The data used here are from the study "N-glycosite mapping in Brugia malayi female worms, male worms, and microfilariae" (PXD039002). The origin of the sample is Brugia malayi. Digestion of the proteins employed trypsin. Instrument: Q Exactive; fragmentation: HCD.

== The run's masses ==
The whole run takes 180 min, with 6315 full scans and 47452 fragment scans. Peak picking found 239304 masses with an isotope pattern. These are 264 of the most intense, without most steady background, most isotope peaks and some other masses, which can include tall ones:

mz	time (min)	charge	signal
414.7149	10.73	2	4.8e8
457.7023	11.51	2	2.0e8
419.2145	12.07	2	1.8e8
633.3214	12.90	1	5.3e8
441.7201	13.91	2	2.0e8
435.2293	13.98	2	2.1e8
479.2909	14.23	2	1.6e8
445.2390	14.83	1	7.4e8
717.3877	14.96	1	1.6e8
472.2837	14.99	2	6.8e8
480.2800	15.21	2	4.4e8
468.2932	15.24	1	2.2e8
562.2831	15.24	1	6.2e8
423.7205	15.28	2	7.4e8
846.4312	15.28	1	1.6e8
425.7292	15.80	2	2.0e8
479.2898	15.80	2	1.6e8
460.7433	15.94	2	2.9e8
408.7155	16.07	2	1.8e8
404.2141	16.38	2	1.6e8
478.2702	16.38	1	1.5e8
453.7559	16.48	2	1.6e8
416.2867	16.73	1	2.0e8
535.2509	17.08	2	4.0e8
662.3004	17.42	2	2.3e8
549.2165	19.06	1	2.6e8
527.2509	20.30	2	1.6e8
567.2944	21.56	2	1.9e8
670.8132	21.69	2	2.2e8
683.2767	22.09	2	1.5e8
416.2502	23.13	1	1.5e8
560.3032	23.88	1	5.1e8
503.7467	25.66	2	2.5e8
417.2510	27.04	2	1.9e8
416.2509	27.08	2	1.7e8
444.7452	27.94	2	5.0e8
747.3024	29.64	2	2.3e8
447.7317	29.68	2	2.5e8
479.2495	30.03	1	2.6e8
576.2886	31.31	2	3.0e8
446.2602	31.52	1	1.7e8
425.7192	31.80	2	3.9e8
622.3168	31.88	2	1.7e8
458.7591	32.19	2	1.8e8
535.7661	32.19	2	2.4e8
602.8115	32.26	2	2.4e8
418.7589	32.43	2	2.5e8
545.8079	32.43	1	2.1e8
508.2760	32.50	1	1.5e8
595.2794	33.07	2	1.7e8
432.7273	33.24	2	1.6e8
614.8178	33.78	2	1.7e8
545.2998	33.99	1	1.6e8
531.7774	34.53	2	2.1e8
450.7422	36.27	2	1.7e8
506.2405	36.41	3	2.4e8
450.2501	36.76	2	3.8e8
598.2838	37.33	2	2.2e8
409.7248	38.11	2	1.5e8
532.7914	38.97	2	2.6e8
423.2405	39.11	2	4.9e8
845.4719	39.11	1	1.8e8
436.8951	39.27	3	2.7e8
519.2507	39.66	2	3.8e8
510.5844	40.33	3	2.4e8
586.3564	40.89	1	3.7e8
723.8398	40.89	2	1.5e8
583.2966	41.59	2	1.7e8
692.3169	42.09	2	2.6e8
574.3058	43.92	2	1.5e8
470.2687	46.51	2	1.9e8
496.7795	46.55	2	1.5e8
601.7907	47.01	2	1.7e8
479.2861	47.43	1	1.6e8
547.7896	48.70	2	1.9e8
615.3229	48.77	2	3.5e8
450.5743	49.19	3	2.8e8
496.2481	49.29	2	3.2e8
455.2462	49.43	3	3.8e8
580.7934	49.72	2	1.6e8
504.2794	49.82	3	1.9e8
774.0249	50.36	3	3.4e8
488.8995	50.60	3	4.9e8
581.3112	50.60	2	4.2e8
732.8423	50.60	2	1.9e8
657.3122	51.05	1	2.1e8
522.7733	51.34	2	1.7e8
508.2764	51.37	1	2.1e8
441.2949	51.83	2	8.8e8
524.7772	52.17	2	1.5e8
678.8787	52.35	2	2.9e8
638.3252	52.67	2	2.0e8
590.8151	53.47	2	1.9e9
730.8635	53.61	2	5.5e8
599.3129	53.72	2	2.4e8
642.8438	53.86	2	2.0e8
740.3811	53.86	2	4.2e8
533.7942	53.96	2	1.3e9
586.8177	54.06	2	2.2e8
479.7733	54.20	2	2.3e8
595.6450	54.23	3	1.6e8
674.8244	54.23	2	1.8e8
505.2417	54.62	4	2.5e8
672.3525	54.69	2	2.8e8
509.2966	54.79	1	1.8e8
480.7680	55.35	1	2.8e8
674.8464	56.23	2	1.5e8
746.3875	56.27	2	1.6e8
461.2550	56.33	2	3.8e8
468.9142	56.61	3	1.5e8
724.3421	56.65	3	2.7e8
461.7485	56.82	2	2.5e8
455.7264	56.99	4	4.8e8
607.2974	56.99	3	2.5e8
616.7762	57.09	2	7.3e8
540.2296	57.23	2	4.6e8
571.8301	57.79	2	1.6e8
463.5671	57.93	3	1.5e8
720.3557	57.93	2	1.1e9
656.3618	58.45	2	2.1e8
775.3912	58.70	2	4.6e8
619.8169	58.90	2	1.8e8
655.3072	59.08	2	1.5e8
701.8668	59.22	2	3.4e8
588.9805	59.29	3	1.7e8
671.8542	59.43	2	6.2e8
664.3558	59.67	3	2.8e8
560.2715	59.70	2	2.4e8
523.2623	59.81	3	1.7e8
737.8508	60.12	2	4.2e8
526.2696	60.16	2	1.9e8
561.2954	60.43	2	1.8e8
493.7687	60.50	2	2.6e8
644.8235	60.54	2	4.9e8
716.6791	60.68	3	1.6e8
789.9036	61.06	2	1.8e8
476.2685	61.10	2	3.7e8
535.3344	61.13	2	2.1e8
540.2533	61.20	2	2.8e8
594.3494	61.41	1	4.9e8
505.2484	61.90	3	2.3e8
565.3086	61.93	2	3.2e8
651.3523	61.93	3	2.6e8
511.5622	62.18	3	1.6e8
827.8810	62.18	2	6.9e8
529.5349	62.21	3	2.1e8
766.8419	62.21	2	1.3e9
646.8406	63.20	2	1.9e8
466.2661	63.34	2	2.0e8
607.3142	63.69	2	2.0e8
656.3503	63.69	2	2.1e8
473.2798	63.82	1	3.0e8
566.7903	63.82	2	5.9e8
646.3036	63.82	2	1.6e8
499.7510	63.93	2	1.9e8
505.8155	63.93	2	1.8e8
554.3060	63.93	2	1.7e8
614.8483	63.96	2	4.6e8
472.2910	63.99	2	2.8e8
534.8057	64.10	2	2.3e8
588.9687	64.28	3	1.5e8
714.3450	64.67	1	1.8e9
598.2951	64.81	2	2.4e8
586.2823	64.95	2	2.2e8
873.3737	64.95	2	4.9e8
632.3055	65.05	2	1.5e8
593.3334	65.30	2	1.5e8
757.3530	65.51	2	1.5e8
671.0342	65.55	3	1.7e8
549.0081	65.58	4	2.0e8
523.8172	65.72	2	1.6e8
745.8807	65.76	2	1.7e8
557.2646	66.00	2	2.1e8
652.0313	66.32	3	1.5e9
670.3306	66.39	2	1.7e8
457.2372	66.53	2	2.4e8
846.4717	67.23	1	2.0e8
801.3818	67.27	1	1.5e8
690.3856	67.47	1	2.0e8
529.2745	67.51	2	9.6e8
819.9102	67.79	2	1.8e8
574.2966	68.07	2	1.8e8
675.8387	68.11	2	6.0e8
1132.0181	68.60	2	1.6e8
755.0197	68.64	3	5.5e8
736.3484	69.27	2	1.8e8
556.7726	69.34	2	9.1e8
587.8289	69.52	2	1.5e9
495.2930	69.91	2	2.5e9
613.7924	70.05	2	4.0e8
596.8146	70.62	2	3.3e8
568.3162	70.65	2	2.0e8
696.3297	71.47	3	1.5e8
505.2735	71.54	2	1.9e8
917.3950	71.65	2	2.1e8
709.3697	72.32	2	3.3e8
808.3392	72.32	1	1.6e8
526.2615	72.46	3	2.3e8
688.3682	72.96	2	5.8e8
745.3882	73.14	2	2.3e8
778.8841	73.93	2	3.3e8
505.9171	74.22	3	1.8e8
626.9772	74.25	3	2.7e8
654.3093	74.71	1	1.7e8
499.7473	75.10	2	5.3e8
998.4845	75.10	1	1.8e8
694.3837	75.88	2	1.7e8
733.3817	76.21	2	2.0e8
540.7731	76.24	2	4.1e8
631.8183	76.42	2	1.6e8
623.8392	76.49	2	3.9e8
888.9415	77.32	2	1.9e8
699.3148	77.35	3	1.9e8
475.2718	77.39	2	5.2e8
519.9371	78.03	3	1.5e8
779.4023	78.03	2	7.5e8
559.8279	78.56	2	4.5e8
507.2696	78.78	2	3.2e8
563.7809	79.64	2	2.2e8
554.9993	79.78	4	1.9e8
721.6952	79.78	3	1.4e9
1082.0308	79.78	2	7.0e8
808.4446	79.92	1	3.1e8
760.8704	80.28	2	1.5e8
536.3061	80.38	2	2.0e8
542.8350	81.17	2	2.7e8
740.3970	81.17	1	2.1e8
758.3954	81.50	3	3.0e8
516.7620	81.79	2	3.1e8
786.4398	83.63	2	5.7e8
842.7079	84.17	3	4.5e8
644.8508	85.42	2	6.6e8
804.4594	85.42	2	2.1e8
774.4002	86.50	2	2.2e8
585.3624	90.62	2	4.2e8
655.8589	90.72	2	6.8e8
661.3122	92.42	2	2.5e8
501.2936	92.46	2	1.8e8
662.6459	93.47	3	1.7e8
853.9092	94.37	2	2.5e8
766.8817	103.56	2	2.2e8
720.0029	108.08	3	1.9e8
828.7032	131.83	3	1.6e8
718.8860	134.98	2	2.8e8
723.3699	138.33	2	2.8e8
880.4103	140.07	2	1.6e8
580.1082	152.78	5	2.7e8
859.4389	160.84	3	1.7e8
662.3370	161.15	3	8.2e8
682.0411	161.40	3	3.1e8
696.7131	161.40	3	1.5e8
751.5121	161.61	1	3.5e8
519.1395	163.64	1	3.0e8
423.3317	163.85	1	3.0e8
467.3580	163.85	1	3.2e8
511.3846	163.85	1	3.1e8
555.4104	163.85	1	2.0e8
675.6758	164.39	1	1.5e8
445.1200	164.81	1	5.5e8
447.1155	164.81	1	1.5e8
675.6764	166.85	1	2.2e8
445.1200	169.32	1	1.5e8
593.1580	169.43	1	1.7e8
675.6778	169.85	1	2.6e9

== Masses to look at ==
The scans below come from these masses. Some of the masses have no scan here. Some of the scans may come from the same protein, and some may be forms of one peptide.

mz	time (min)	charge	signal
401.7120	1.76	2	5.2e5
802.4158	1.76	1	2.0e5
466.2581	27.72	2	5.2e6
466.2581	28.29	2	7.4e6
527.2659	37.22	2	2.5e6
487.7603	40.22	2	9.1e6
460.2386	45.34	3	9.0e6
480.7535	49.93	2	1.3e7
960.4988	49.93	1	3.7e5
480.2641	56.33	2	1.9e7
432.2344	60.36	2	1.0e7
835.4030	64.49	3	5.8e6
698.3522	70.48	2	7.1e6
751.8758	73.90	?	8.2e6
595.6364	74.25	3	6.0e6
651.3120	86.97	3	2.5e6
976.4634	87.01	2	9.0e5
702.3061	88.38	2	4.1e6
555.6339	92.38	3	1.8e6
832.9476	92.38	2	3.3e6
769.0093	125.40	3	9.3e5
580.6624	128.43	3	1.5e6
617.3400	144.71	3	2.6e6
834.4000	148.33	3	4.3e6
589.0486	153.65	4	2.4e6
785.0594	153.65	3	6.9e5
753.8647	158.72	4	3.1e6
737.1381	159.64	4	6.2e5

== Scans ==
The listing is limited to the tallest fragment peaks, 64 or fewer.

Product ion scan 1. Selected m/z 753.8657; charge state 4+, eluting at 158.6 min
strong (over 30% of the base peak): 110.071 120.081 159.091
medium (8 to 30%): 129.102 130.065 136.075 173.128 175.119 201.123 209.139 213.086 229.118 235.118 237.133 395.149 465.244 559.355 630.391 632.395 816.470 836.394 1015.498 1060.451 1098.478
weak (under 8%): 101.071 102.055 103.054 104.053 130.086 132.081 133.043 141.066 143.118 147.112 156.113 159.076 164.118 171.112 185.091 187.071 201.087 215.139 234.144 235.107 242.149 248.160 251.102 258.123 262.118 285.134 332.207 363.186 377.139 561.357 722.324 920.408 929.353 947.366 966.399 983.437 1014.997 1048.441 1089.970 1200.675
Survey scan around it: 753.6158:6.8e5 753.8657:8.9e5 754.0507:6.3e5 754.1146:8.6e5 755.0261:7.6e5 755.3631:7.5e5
Interpretation: C(cam)PHVLDFNPDEPEHFNFVWAASILR isolated at M+2 (prob. 85%); else none of these (prob. 15%)
Protein: E1 ubiquitin-activating enzyme (Bma-uba-1, A0A1I9G3P0)
Peak identities:
120.081  imm F
110.071  imm H
159.091  imm W
816.470  y7
209.139  internal HV-CO
237.133  internal HV
173.128  internal SI-CO
559.355  y5
630.391  y6
201.123  internal SI
175.119  y1
213.086  internal PD
395.149  b3
235.118  internal PH
465.244  internal HVLD
229.118  internal LD
102.055  imm E
285.134  internal HF
722.324  b6
983.437  b8
1048.441  b17++
377.139  b3-H2O
185.091  internal PD-CO
262.118  internal FN
258.123  internal WA
141.066  internal AS-H2O
159.076  internal AS
133.043  a1

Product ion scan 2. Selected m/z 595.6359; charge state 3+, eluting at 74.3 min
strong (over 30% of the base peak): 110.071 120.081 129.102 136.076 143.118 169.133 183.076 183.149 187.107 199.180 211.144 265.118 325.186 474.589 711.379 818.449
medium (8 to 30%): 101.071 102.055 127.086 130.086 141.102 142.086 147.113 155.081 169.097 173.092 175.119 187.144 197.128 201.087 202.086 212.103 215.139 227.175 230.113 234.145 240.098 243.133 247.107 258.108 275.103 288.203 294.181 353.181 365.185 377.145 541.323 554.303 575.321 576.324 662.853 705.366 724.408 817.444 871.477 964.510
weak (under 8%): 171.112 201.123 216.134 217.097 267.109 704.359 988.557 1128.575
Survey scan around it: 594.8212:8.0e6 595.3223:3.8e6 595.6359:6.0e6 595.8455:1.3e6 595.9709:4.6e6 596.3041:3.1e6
Interpretation: EYAPPVQEFAVHELR (prob. 99%)
Protein: mannose-6-phosphate isomerase (Bm13978, A0A4E9EY54)
Peak identities:
120.081  imm F
136.076  imm Y
325.186  internal PVQ
474.589  y12+++
110.071  imm H
265.118  a2
711.379  y12++
102.055  a1
175.119  y1
288.203  y2
554.303  y4
662.853  y11++
294.181  internal PPV
871.477  y7
724.408  y6
101.071  imm Q
275.103  b2-H2O
1128.575  y9
Probably co-isolated: EAGILEPLMSK [z=2] - y1 147.113, b2 201.087, y2 234.145, b3 258.108, y3 365.185, y5 575.321, y6 704.359, y7 817.444

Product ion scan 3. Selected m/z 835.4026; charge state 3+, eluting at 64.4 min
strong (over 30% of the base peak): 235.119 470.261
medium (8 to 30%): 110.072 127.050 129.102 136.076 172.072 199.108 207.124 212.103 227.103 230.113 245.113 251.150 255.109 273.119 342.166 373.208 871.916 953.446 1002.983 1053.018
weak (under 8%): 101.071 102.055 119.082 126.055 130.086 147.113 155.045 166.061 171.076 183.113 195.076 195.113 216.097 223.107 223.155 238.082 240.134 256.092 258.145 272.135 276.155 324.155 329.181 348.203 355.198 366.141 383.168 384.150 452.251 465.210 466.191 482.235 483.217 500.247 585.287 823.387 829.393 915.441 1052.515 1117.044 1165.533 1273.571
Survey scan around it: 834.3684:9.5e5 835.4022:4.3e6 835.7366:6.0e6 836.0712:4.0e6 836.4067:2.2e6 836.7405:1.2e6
Interpretation: GNTQVVYPHLTESYGSSVDPPEK (prob. 99%)
Protein: E1 ubiquitin-activating enzyme (Bma-uba-1, A0A1I9G3P0)
Peak identities:
470.261  y4
235.119  internal PH
373.208  y3
110.072  imm H
136.076  imm Y
172.072  b2
230.113  internal TQ
255.109  b3-H2O
871.916  y16++
1002.983  y18++
273.119  b3
227.103  internal PE
129.102  y1-H2O
1053.018  y19++ isotope
207.124  internal PH-CO
212.103  internal TQ-H2O
199.108  internal PE-CO
251.150  internal HL
953.446  y17++
147.113  y1
258.145  y2-H2O
324.155  internal PPE
101.071  imm Q
915.441  y9
155.045  b2-NH3
383.168  b4-H2O
1052.515  y19++
452.251  y4-H2O
195.113  internal PP
223.155  internal HL-CO
482.235  b5-H2O
500.247  b5
829.393  precursor-H2O+++
276.155  y2
348.203  internal PHL
823.387  y15++
130.086  y1-NH3
483.217  b5-NH3
329.181  internal TQV
216.097  internal NT
256.092  b3-NH3
102.055  imm E
384.150  b4-NH3
355.198  y3-H2O
1165.533  y11
585.287  y5

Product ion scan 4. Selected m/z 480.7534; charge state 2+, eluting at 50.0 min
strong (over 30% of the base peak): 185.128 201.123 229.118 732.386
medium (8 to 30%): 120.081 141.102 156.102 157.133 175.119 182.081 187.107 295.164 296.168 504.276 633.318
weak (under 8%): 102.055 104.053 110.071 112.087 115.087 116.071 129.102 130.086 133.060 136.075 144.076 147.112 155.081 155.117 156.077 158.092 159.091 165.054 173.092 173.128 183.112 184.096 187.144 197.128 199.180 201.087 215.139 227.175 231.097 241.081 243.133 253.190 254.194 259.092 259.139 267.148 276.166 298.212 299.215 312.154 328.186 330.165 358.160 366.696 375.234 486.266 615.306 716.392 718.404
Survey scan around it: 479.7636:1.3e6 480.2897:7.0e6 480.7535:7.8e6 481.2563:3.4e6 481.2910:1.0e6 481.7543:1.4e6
Interpretation: DIVEEVTR (prob. 99%)
Protein: E1 ubiquitin-activating enzyme (Bma-uba-1, A0A1I9G3P0)
Peak identities:
201.123  a2
732.386  y6
229.118  b2
633.318  y5
504.276  y4
175.119  y1
375.234  y3
102.055  imm E
158.092  y1-NH3
358.160  internal VEE
259.139  y2-NH3
259.092  internal EE
615.306  y5-H2O
276.166  y2
312.154  internal EVT-H2O
241.081  internal EE-H2O
112.087  imm R-NH3
231.097  internal EE-CO
366.696  y6++
486.266  y4-H2O
328.186  b3
330.165  internal EVT

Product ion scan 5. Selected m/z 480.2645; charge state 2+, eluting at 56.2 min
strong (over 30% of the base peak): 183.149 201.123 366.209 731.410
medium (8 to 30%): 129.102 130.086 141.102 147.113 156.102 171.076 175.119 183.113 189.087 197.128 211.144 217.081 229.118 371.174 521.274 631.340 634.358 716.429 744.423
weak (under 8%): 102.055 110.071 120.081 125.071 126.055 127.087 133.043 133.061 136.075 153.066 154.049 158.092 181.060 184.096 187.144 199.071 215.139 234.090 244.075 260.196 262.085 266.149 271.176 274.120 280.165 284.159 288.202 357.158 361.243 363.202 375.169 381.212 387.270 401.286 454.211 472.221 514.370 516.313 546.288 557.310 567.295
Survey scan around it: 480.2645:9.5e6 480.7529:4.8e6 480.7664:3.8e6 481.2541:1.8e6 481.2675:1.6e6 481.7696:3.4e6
Interpretation: DIPIC(cam)TLK (prob. 95%)
Protein: E1 ubiquitin-activating enzyme (Bma-uba-1, A0A1I9G3P0)
Peak identities:
201.123  a2
366.209  y6++
731.410  y6
183.149  internal IP-CO
521.274  y4
129.102  y1-H2O
147.113  y1
130.086  y1-NH3
211.144  internal IP
634.358  y5
229.118  b2
197.128  internal TL-H2O
371.174  internal PIC(cam)
262.085  internal C(cam)T
357.158  internal IC(cam)T-H2O
244.075  internal C(cam)T-H2O
361.243  y3
187.144  internal TL-CO
472.221  internal PIC(cam)T
260.196  y2
133.043  imm C(cam)
375.169  internal IC(cam)T
234.090  internal C(cam)T-CO
274.120  internal IC(cam)
215.139  internal TL

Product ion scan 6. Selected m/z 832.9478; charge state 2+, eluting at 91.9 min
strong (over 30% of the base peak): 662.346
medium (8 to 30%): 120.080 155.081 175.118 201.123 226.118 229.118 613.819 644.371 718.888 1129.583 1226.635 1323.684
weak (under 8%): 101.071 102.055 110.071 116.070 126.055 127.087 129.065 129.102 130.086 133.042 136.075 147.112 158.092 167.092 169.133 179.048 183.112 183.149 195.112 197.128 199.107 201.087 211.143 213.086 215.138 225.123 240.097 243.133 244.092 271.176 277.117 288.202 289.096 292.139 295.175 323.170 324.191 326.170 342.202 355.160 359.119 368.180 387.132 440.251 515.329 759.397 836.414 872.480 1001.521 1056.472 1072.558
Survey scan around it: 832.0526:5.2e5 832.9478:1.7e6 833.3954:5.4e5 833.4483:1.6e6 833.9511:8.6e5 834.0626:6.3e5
Interpretation: VELPPGAELDENLLR (prob. 99%)
Protein: E1 ubiquitin-activating enzyme (Bma-uba-1, A0A1I9G3P0)
Peak identities:
662.346  y12++
229.118  b2
1226.635  y11
201.123  a2
175.118  y1
155.081  internal PG
1323.684  y12
613.819  y11++
1129.583  y10
718.888  y13++
226.118  internal PGA
644.371  y5
872.480  y7
759.397  y6
355.160  internal PGAE
102.055  imm E
1001.521  y8
515.329  y4
342.202  b3
129.065  internal GA
1072.558  y9
215.138  internal EL-CO
183.149  internal LP-CO
359.119  internal DEN
127.087  internal PG-CO
244.092  internal EN
211.143  internal LP
201.087  internal AE
323.170  internal PPGA
158.092  y1-NH3
101.071  internal GA-CO
243.133  internal EL
225.123  internal EL-H2O
288.202  y2
195.112  internal PP
271.176  y2-NH3
324.191  b3-H2O

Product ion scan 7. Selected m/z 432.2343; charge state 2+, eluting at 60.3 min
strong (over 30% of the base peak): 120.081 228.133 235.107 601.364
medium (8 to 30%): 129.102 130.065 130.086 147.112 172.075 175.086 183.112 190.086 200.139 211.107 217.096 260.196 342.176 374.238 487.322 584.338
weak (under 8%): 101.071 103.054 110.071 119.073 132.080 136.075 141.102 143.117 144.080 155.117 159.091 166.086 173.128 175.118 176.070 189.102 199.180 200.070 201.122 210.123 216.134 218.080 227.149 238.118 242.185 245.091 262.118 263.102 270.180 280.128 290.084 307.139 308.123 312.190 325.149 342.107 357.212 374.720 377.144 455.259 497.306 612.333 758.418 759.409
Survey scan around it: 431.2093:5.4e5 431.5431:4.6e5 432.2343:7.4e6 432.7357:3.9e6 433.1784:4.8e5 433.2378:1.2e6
Interpretation: DFNLNIK (prob. 99%)
Protein: E1 ubiquitin-activating enzyme (Bma-uba-1, A0A1I9G3P0)
Peak identities:
120.081  imm F
235.107  a2
601.364  y5
228.133  internal NL
200.139  internal NL-CO
147.112  y1
129.102  y1-H2O
130.086  y1-NH3
487.322  y4
260.196  y2
374.238  y3
342.176  internal NLN
584.338  y5-NH3
263.102  b2
357.212  y3-NH3
245.091  b2-H2O
262.118  internal FN
377.144  b3
374.720  y6++
242.185  y2-H2O
455.259  internal NLNI

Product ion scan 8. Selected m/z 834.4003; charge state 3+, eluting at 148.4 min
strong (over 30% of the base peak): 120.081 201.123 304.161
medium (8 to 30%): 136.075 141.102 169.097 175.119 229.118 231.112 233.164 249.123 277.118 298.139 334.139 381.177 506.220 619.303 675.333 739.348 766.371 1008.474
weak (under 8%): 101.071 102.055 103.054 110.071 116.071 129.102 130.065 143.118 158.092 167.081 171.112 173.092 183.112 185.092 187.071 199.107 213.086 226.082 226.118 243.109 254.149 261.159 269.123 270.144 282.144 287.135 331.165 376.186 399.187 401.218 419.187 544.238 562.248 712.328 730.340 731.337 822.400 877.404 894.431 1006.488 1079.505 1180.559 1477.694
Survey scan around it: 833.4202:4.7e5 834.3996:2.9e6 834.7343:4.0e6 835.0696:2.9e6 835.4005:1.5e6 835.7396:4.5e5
Interpretation: DLFEGLFTTPAETANQFISDER (prob. 99%)
Protein: E1 ubiquitin-activating enzyme (Bma-uba-1, A0A1I9G3P0)
Peak identities:
120.081  imm F
201.123  a2
304.161  y2
766.371  y6
229.118  b2
506.220  y4
175.119  y1
619.303  y5
277.118  internal FE
169.097  internal PA
739.348  y13++
1008.474  y8
141.102  internal PA-CO
298.139  internal PAE
334.139  internal FEG
249.123  internal FT
675.333  b6
231.112  internal FT-H2O
233.164  internal LF-CO
102.055  imm E
894.431  y7
376.186  b3
1180.559  y10
1079.505  y9
1477.694  y13
143.118  internal GL-CO
243.109  internal NQ
287.135  y2-NH3
1006.488  b9-H2O
158.092  y1-NH3
562.248  b5
544.238  b5-H2O
399.187  internal TPAE
419.187  y3
270.144  internal TPA
101.071  imm Q
822.400  b7
187.071  internal EG
171.112  internal GL
261.159  internal LF
730.340  y13-H2O++
877.404  y7-NH3
199.107  internal TP
173.092  internal TA

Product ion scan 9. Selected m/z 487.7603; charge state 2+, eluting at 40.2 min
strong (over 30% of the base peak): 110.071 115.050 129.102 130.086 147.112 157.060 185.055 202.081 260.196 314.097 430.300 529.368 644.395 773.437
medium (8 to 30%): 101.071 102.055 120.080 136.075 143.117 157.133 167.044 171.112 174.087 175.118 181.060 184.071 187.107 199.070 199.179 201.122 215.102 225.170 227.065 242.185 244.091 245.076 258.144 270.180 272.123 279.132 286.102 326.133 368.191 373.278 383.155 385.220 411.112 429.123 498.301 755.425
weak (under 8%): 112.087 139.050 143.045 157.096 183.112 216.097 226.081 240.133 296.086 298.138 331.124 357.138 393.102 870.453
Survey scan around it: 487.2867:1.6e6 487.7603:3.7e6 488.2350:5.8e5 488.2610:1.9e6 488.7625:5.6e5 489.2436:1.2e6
Interpretation: SNEDVGLLK (prob. 99%)
Protein: E1 ubiquitin-activating enzyme (Bma-uba-1, A0A1I9G3P0)
Peak identities:
147.112  y1
129.102  y1-H2O
130.086  y1-NH3
430.300  y4
773.437  y7
260.196  y2
202.081  b2
529.368  y5
185.055  b2-NH3
644.395  y6
314.097  b3-NH3
272.123  internal DVG
245.076  internal ED
102.055  imm E
143.117  internal GL-CO
429.123  b4-NH3
187.107  internal DV-CO
270.180  internal VGL
227.065  internal ED-H2O
171.112  internal GL
215.102  internal DV
242.185  y2-H2O
755.425  y7-H2O
174.087  a2
244.091  internal NE
184.071  b2-H2O
373.278  y3
157.096  internal VG
226.081  internal NE-H2O
216.097  internal NE-CO
870.453  y8-NH3
331.124  b3

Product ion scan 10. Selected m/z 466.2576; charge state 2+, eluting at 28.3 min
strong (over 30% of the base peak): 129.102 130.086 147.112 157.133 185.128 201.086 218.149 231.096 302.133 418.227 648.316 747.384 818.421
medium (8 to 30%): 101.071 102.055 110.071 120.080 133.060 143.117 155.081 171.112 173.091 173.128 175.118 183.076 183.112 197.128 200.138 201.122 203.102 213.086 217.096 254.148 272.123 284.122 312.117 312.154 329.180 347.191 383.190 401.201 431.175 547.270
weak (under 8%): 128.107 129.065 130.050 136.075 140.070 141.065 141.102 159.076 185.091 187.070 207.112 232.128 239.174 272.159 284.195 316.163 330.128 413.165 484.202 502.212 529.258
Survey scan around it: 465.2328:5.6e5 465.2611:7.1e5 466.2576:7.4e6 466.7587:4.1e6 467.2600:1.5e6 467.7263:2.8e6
Interpretation: IAVTEAEAK (prob. 99%)
Protein: E1 ubiquitin-activating enzyme (Bma-uba-1, A0A1I9G3P0)
Peak identities:
185.128  b2
747.384  y7
157.133  a2
648.316  y6
129.102  y1-H2O
218.149  y2
818.421  y8
147.112  y1
231.096  internal TE
201.086  internal EA
130.086  y1-NH3
302.133  internal TEA
418.227  y4
329.180  y3-H2O
203.102  internal TE-CO
143.117  internal AV-CO
547.270  y5
201.122  y2-NH3
102.055  imm E
183.076  internal EA-H2O
173.091  internal EA-CO
284.122  internal TEA-H2O
272.123  internal AEA
171.112  internal AV
347.191  y3
431.175  internal TEAE
312.117  internal EAE-H2O
213.086  internal TE-H2O
254.148  internal AVT-H2O
200.138  y2-H2O
401.201  y4-NH3
529.258  y5-H2O
330.128  internal EAE
272.159  internal AVT
284.195  b3

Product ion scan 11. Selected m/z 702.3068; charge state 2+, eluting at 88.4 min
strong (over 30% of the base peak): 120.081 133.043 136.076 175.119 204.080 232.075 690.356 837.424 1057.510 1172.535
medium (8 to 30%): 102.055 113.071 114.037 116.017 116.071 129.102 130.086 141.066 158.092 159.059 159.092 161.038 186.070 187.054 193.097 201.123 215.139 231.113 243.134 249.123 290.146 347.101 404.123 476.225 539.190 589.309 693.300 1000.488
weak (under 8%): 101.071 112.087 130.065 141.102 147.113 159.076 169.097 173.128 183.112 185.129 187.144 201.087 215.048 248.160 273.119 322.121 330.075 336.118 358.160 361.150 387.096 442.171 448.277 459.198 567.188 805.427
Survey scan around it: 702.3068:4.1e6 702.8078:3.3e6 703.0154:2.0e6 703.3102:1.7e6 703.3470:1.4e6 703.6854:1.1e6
Interpretation: C(cam)ADGYFTLWDR (prob. 99%)
Protein: E1 ubiquitin-activating enzyme (Bma-uba-1, A0A1I9G3P0)
Peak identities:
204.080  a2
136.076  imm Y
837.424  y6
175.119  y1
133.043  a1
1172.535  y9
120.081  imm F
232.075  b2
690.356  y5
1057.510  y8
159.092  imm W
347.101  b3
476.225  y3
589.309  y4
693.300  precursor-H2O++
1000.488  y7
539.190  a5
290.146  y2
231.113  internal FT-H2O
215.139  internal TL
158.092  y1-NH3
249.123  internal FT
404.123  b4
187.144  internal TL-CO
273.119  y2-NH3
567.188  b5
336.118  internal DGY
459.198  y3-NH3
112.087  imm R-NH3

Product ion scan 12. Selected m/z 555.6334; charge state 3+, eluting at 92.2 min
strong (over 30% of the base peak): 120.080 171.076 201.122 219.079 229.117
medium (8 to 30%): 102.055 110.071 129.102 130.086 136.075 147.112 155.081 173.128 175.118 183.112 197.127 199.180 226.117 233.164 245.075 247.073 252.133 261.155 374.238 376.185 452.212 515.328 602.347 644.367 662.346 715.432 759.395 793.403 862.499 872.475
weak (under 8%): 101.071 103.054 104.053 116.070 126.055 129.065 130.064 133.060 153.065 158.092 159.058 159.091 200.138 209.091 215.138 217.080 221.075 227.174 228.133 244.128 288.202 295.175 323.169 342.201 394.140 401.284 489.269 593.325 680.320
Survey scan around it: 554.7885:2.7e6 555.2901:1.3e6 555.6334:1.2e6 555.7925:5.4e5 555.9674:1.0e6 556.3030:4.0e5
The same neutral mass as scan 6, at another charge and at about the same time. Shared peaks include that scan's b3, y1, y2, y4, y5, y6, y7 and y12++.
Interpretation: VELPPGAELDENLLR (prob. 99%)
Protein: E1 ubiquitin-activating enzyme (Bma-uba-1, A0A1I9G3P0)
Peak identities:
201.122  a2
229.117  b2
175.118  y1
759.395  y6
226.117  internal PGA
102.055  imm E
644.367  y5
452.212  internal PPGAE
252.133  internal PPG
515.328  y4
793.403  b8
662.346  y12++
872.475  y7
323.169  internal PPGA
158.092  y1-NH3
288.202  y2
342.201  b3
593.325  b6
401.284  y3
Probably co-isolated: DMFIDIINK [z=2] - y1 147.112, b2 247.073, y2 261.155, y3 374.238, b3 394.140, y5 602.347, y6 715.432, y7 862.499

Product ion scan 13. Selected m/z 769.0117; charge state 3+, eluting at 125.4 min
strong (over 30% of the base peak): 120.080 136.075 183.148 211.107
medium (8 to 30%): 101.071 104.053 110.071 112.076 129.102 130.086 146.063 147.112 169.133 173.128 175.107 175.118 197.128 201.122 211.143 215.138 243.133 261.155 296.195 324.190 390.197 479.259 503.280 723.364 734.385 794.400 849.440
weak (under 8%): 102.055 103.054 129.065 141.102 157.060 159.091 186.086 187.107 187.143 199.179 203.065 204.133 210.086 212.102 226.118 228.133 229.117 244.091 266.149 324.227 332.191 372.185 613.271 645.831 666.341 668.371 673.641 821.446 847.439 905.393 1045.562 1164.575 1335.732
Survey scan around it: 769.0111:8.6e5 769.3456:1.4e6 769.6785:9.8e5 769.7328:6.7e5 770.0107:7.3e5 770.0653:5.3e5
Interpretation: unassigned

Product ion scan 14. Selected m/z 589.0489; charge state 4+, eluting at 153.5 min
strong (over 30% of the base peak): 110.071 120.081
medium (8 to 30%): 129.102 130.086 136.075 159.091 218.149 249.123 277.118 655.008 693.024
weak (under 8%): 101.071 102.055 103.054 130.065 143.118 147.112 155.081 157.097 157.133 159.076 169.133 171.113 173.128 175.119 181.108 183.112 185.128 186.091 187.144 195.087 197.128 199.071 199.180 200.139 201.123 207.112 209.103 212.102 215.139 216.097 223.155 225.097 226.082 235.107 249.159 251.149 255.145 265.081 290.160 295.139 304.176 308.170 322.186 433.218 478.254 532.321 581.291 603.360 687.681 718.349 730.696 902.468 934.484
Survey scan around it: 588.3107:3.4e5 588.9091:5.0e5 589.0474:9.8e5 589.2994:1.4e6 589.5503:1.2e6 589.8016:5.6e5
Interpretation: FENPSQLHALWQALHSFEAK (prob. 90%)
Protein: E1 ubiquitin-activating enzyme (Bma-uba-1, A0A1I9G3P0)
Peak identities:
120.081  imm F
110.071  imm H
249.123  a2
129.102  y1-H2O
159.091  imm W
277.118  b2
130.086  y1-NH3
693.024  y18+++
655.008  y17+++
218.149  y2
147.112  y1
102.055  imm E
251.149  internal LH
101.071  imm Q
209.103  internal HA
718.349  y6
201.123  y2-NH3
223.155  internal LH-CO
581.291  y5
225.097  internal HS
207.112  internal SF-CO
902.468  y8
322.186  internal LHA
235.107  internal SF
157.133  internal AL-CO
200.139  y2-H2O
212.102  internal NP
181.108  internal HA-CO
185.128  internal AL
216.097  internal SQ

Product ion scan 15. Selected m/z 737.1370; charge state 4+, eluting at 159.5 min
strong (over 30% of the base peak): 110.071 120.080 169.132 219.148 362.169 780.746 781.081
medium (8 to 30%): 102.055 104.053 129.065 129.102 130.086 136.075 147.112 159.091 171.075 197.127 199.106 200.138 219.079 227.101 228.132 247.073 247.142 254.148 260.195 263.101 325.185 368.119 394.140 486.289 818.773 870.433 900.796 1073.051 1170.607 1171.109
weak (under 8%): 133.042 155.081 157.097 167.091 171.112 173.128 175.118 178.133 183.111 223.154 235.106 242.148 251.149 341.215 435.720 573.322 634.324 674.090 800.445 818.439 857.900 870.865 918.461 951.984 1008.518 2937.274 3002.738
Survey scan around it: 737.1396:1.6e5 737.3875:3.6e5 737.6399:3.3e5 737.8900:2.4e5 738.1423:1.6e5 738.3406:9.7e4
Interpretation: VFDMLPVGALIDDHILC(cam)VHGGLSPEIK (prob. 90%)
Protein: Serine/threonine-protein phosphatase (bma-pph-6, A0A0H5S2J7)
Peak identities:
120.080  imm F
781.081  y22+++ isotope
110.071  imm H
780.746  y22+++
362.169  b3
219.148  a2
254.148  internal PVG
129.102  y1-H2O
147.112  y1
1171.109  y22++ isotope
818.773  y23+++ isotope
486.289  y4
247.142  b2
260.195  y2
104.053  imm M
325.185  internal PVGA
368.119  internal DDH
1170.607  y22++
228.132  internal VGA
102.055  imm E
394.140  internal FDM
130.086  y1-NH3
242.148  internal GAL
1008.518  y18++
341.215  internal VGAL
573.322  y5
800.445  y8
951.984  y17++
818.439  y23+++
133.042  imm C(cam)

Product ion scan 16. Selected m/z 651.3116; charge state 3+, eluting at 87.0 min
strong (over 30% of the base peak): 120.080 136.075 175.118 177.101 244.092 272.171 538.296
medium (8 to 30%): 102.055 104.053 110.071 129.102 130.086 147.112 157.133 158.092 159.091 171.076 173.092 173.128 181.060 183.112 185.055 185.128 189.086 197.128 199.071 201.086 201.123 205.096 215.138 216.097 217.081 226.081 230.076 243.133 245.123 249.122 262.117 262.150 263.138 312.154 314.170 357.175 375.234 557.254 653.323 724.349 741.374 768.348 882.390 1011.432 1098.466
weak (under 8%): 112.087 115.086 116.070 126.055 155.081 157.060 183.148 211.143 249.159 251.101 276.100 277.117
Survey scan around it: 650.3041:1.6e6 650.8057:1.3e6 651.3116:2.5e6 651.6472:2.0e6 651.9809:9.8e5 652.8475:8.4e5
Interpretation: NEIEALALSENDDYISR (prob. 99%)
Protein: Nitrilase and fragile histidine triad fusion protein NitFhit (bma-nft-1, A0A0J9Y2F3)
Peak identities:
175.118  y1
136.075  imm Y
244.092  b2
538.296  y4
216.097  a2
882.390  y7
653.323  y5
102.055  imm E
262.150  y2
357.175  b3
1098.466  y9
768.348  y6
314.170  internal IEA
741.374  b7
158.092  y1-NH3
375.234  y3
557.254  b5
226.081  b2-H2O
1011.432  y8
724.349  b7-NH3
245.123  y2-NH3
112.087  imm R-NH3

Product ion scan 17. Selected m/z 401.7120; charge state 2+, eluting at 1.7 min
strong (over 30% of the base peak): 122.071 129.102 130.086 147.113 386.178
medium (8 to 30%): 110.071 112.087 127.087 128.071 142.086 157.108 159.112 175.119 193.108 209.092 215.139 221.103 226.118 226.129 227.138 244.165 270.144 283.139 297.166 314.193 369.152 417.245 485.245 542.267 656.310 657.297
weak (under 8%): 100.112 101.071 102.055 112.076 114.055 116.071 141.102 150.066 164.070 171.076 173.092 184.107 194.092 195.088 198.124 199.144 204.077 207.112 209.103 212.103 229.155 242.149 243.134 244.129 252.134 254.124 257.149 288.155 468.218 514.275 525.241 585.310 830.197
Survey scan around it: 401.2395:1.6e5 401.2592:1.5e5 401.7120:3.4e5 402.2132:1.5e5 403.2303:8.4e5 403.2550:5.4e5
Interpretation: RNDVGNK (prob. 95%)
Protein: E1 ubiquitin-activating enzyme (Bma-uba-1, A0A1I9G3P0)
Peak identities:
129.102  y1-H2O
386.178  b3
130.086  y1-NH3
147.113  y1
542.267  b5
369.152  b3-NH3
656.310  b6
417.245  y4
112.087  imm R-NH3
485.245  b4
254.124  b2-NH3
468.218  b4-NH3
525.241  b5-NH3
244.129  y2-NH3
514.275  a5

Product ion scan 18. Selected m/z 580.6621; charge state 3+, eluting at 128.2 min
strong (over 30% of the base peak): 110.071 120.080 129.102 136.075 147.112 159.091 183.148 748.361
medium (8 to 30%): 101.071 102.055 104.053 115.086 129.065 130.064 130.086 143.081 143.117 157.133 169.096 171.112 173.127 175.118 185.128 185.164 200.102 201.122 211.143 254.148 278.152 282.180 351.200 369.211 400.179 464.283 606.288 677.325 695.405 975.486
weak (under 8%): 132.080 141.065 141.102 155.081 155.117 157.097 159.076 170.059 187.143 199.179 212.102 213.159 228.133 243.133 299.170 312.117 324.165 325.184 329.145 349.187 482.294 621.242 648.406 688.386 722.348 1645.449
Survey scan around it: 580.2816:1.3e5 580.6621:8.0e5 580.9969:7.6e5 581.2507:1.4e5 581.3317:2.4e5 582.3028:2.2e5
Interpretation: LAPIASIVGGIAAQEAMK (prob. 98%)
Protein: E1 ubiquitin-activating enzyme (Bma-uba-1, A0A1I9G3P0)
Peak identities:
129.102  y1-H2O
147.112  y1
748.361  y7
282.180  b3
130.086  y1-NH3
677.325  y6
975.486  y10
157.133  a2
101.071  imm Q
102.055  imm E
104.053  imm M
606.288  y5
185.128  b2
278.152  y2
400.179  internal AAQE
369.211  internal PIAS
648.406  b7-H2O
349.187  y3
329.145  internal AQE
228.133  internal GGI
482.294  internal PIASI
299.170  internal GGIA

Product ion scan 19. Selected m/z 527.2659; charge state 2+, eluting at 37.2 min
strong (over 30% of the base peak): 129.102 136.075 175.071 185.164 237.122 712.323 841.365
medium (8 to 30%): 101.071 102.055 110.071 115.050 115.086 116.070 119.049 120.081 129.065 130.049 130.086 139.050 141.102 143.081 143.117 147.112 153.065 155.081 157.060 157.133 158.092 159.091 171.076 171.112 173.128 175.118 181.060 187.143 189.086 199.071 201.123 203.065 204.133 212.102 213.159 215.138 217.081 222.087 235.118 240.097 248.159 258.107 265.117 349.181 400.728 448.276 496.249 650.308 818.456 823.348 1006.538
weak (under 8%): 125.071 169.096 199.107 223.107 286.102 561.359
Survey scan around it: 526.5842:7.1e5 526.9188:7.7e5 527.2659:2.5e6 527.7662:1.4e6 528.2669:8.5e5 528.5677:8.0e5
Interpretation: LVESEFSSR (prob. 99%)
Protein: Nitrilase and fragile histidine triad fusion protein NitFhit (bma-nft-1, A0A0J9Y2F3)
Peak identities:
185.164  a2
841.365  y7
712.323  y6
120.081  imm F
213.159  b2
175.118  y1
496.249  y4
102.055  imm E
158.092  y1-NH3
823.348  y7-H2O
349.181  y3

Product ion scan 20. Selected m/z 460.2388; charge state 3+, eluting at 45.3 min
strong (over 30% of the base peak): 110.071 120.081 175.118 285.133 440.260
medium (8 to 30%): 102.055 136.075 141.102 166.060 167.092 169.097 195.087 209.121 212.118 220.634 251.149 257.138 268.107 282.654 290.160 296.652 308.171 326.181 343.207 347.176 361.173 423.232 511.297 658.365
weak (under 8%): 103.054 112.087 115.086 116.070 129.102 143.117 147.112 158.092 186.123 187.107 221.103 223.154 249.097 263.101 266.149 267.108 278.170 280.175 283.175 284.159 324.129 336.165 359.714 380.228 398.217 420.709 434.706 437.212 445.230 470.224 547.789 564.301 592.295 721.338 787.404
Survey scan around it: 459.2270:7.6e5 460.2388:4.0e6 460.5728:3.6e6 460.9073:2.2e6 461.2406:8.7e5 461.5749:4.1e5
Interpretation: FHLGHEFAPPAR (prob. 99%)
Protein: Bm8151 (Bm8151, A0A0K0JUX5)
Peak identities:
110.071  imm H
120.081  imm F
440.260  y4
175.118  y1
285.133  b2
511.297  y5
343.207  y3
102.055  imm E
658.365  y6
361.173  b6++
212.118  y4-NH3++
308.171  internal HLG
141.102  internal AP-CO
195.087  internal GH
326.181  y3-NH3
220.634  y4++
169.097  internal AP
257.138  a2
167.092  internal GH-CO
423.232  y4-NH3
251.149  internal HL
296.652  b5++
223.154  internal HL-CO
158.092  y1-NH3
547.789  y10++
564.301  a5
592.295  b5
787.404  y7
398.217  b3
721.338  b6
437.212  internal LGHE
434.706  b7++
266.149  internal APP
324.129  internal GHE
249.097  internal HE-H2O
470.224  b8++
112.087  imm R-NH3
445.230  internal HLGH
267.108  internal HE

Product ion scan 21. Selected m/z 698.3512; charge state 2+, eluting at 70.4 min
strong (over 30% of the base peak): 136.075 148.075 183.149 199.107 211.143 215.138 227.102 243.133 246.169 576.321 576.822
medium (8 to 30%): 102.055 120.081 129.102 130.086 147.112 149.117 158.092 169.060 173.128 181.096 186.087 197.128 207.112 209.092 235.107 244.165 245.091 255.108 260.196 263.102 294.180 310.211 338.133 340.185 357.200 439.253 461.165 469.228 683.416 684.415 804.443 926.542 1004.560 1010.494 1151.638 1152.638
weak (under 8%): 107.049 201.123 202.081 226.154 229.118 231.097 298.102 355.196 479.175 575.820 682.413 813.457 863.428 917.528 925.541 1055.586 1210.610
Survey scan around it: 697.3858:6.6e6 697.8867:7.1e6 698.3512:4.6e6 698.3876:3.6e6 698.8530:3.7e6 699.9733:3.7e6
Interpretation: NASLFENGTMALK (prob. 90%)
Protein: Bm8151 (Bm8151, A0A0K0JUX5)
Peak identities:
120.081  imm F
102.055  imm E
147.112  y1
129.102  y1-H2O
255.108  b3-H2O
158.092  a2
186.087  b2
130.086  y1-NH3
1010.494  y9
260.196  y2
169.060  b2-NH3
863.428  y8
1210.610  y11

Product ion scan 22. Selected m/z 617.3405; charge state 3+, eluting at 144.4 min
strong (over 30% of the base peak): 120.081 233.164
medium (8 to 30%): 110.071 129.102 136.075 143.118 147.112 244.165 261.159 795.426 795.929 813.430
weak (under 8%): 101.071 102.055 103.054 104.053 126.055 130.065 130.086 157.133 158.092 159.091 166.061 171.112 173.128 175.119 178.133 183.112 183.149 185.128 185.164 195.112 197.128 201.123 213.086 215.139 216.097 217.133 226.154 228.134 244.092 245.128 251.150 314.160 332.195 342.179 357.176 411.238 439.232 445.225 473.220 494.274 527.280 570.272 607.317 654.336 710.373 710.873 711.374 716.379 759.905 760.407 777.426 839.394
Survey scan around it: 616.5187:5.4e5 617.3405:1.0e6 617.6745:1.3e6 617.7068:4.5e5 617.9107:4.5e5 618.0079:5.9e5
Interpretation: FLAVLNEIHPPPFMPK (prob. 90%)
Protein: E1 ubiquitin-activating enzyme (Bma-uba-1, A0A1I9G3P0)
Peak identities:
120.081  imm F
233.164  a2
110.071  imm H
129.102  y1-H2O
261.159  b2
244.165  y2
813.430  y7
795.929  y14++ isotope
795.426  y14++
147.112  y1
143.118  internal AV-CO
228.134  internal LN
332.195  b3
130.086  y1-NH3
716.379  y6
226.154  y2-H2O
357.176  internal LNE
342.179  internal PPF
244.092  internal NE
711.374  y12++ 2nd isotope
102.055  imm E
473.220  internal PPFM
245.128  internal PF
570.272  internal PPPFM
439.232  internal PPPF
710.873  y12++ isotope
195.112  internal PP
251.150  internal IH
217.133  internal PF-CO
710.373  y12++
216.097  internal NE-CO
171.112  internal AV
760.407  y13++ isotope
185.128  internal LA
759.905  y13++
157.133  internal LA-CO
104.053  imm M

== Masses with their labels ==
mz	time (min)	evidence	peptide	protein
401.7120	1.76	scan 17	RNDVGNK	Bma-uba-1
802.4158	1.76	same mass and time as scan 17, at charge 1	RNDVGNK	Bma-uba-1
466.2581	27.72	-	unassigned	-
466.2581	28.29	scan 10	IAVTEAEAK	Bma-uba-1
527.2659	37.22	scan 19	LVESEFSSR	bma-nft-1
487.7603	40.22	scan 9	SNEDVGLLK	Bma-uba-1
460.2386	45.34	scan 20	FHLGHEFAPPAR	Bm8151 (A0A0K0JUX5)
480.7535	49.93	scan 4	DIVEEVTR	Bma-uba-1
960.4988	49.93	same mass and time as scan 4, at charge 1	DIVEEVTR	Bma-uba-1
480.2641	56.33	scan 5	DIPIC(cam)TLK	Bma-uba-1
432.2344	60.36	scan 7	DFNLNIK	Bma-uba-1
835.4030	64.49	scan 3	GNTQVVYPHLTESYGSSVDPPEK	Bma-uba-1
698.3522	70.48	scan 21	NASLFENGTMALK	Bm8151 (A0A0K0JUX5)
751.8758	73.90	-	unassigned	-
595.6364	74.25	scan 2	EYAPPVQEFAVHELR	mannose-6-phosphate isomerase (A0A4E9EY54)
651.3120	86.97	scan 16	NEIEALALSENDDYISR	bma-nft-1
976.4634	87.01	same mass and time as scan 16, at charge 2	NEIEALALSENDDYISR	bma-nft-1
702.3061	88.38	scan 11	C(cam)ADGYFTLWDR	Bma-uba-1
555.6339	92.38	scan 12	VELPPGAELDENLLR	Bma-uba-1
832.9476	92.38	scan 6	VELPPGAELDENLLR	Bma-uba-1
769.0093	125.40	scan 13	unassigned	-
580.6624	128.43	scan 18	LAPIASIVGGIAAQEAMK	Bma-uba-1
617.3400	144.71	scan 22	FLAVLNEIHPPPFMPK	Bma-uba-1
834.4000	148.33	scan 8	DLFEGLFTTPAETANQFISDER	Bma-uba-1
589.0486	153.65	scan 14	FENPSQLHALWQALHSFEAK	Bma-uba-1
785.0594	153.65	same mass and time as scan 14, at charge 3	FENPSQLHALWQALHSFEAK	Bma-uba-1
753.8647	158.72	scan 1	C(cam)PHVLDFNPDEPEHFNFVWAASILR isolated at M+2	Bma-uba-1
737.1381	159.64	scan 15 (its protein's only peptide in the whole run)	VFDMLPVGALIDDHILC(cam)VHGGLSPEIK	bma-pph-6 (rests on one peptide)

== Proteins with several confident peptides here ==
- Scans 1, 3, 4, 5, 6, 7, 8, 9, 10, 11, 12, 14, 17, 18 and 22: 14 peptides of E1 ubiquitin-activating enzyme (Bma-uba-1, A0A1I9G3P0). These scans cover residues 347-366, 375-398, 408-425, 540-546, 557-563, 624-654, 669-690, 768-792, 807-822, 827-835, 976-986 and 1040-1047 of its 1081 residues.
- Scans 16 and 19: 2 peptides of Nitrilase and fragile histidine triad fusion protein NitFhit (bma-nft-1, A0A0J9Y2F3). These scans cover residues 73-89 and 150-158 of its 458 residues.
- Scans 20 and 21: 2 peptides of Bm8151 (Bm8151, A0A0K0JUX5). These scans cover residues 21-32 and 83-95 of its 97 residues.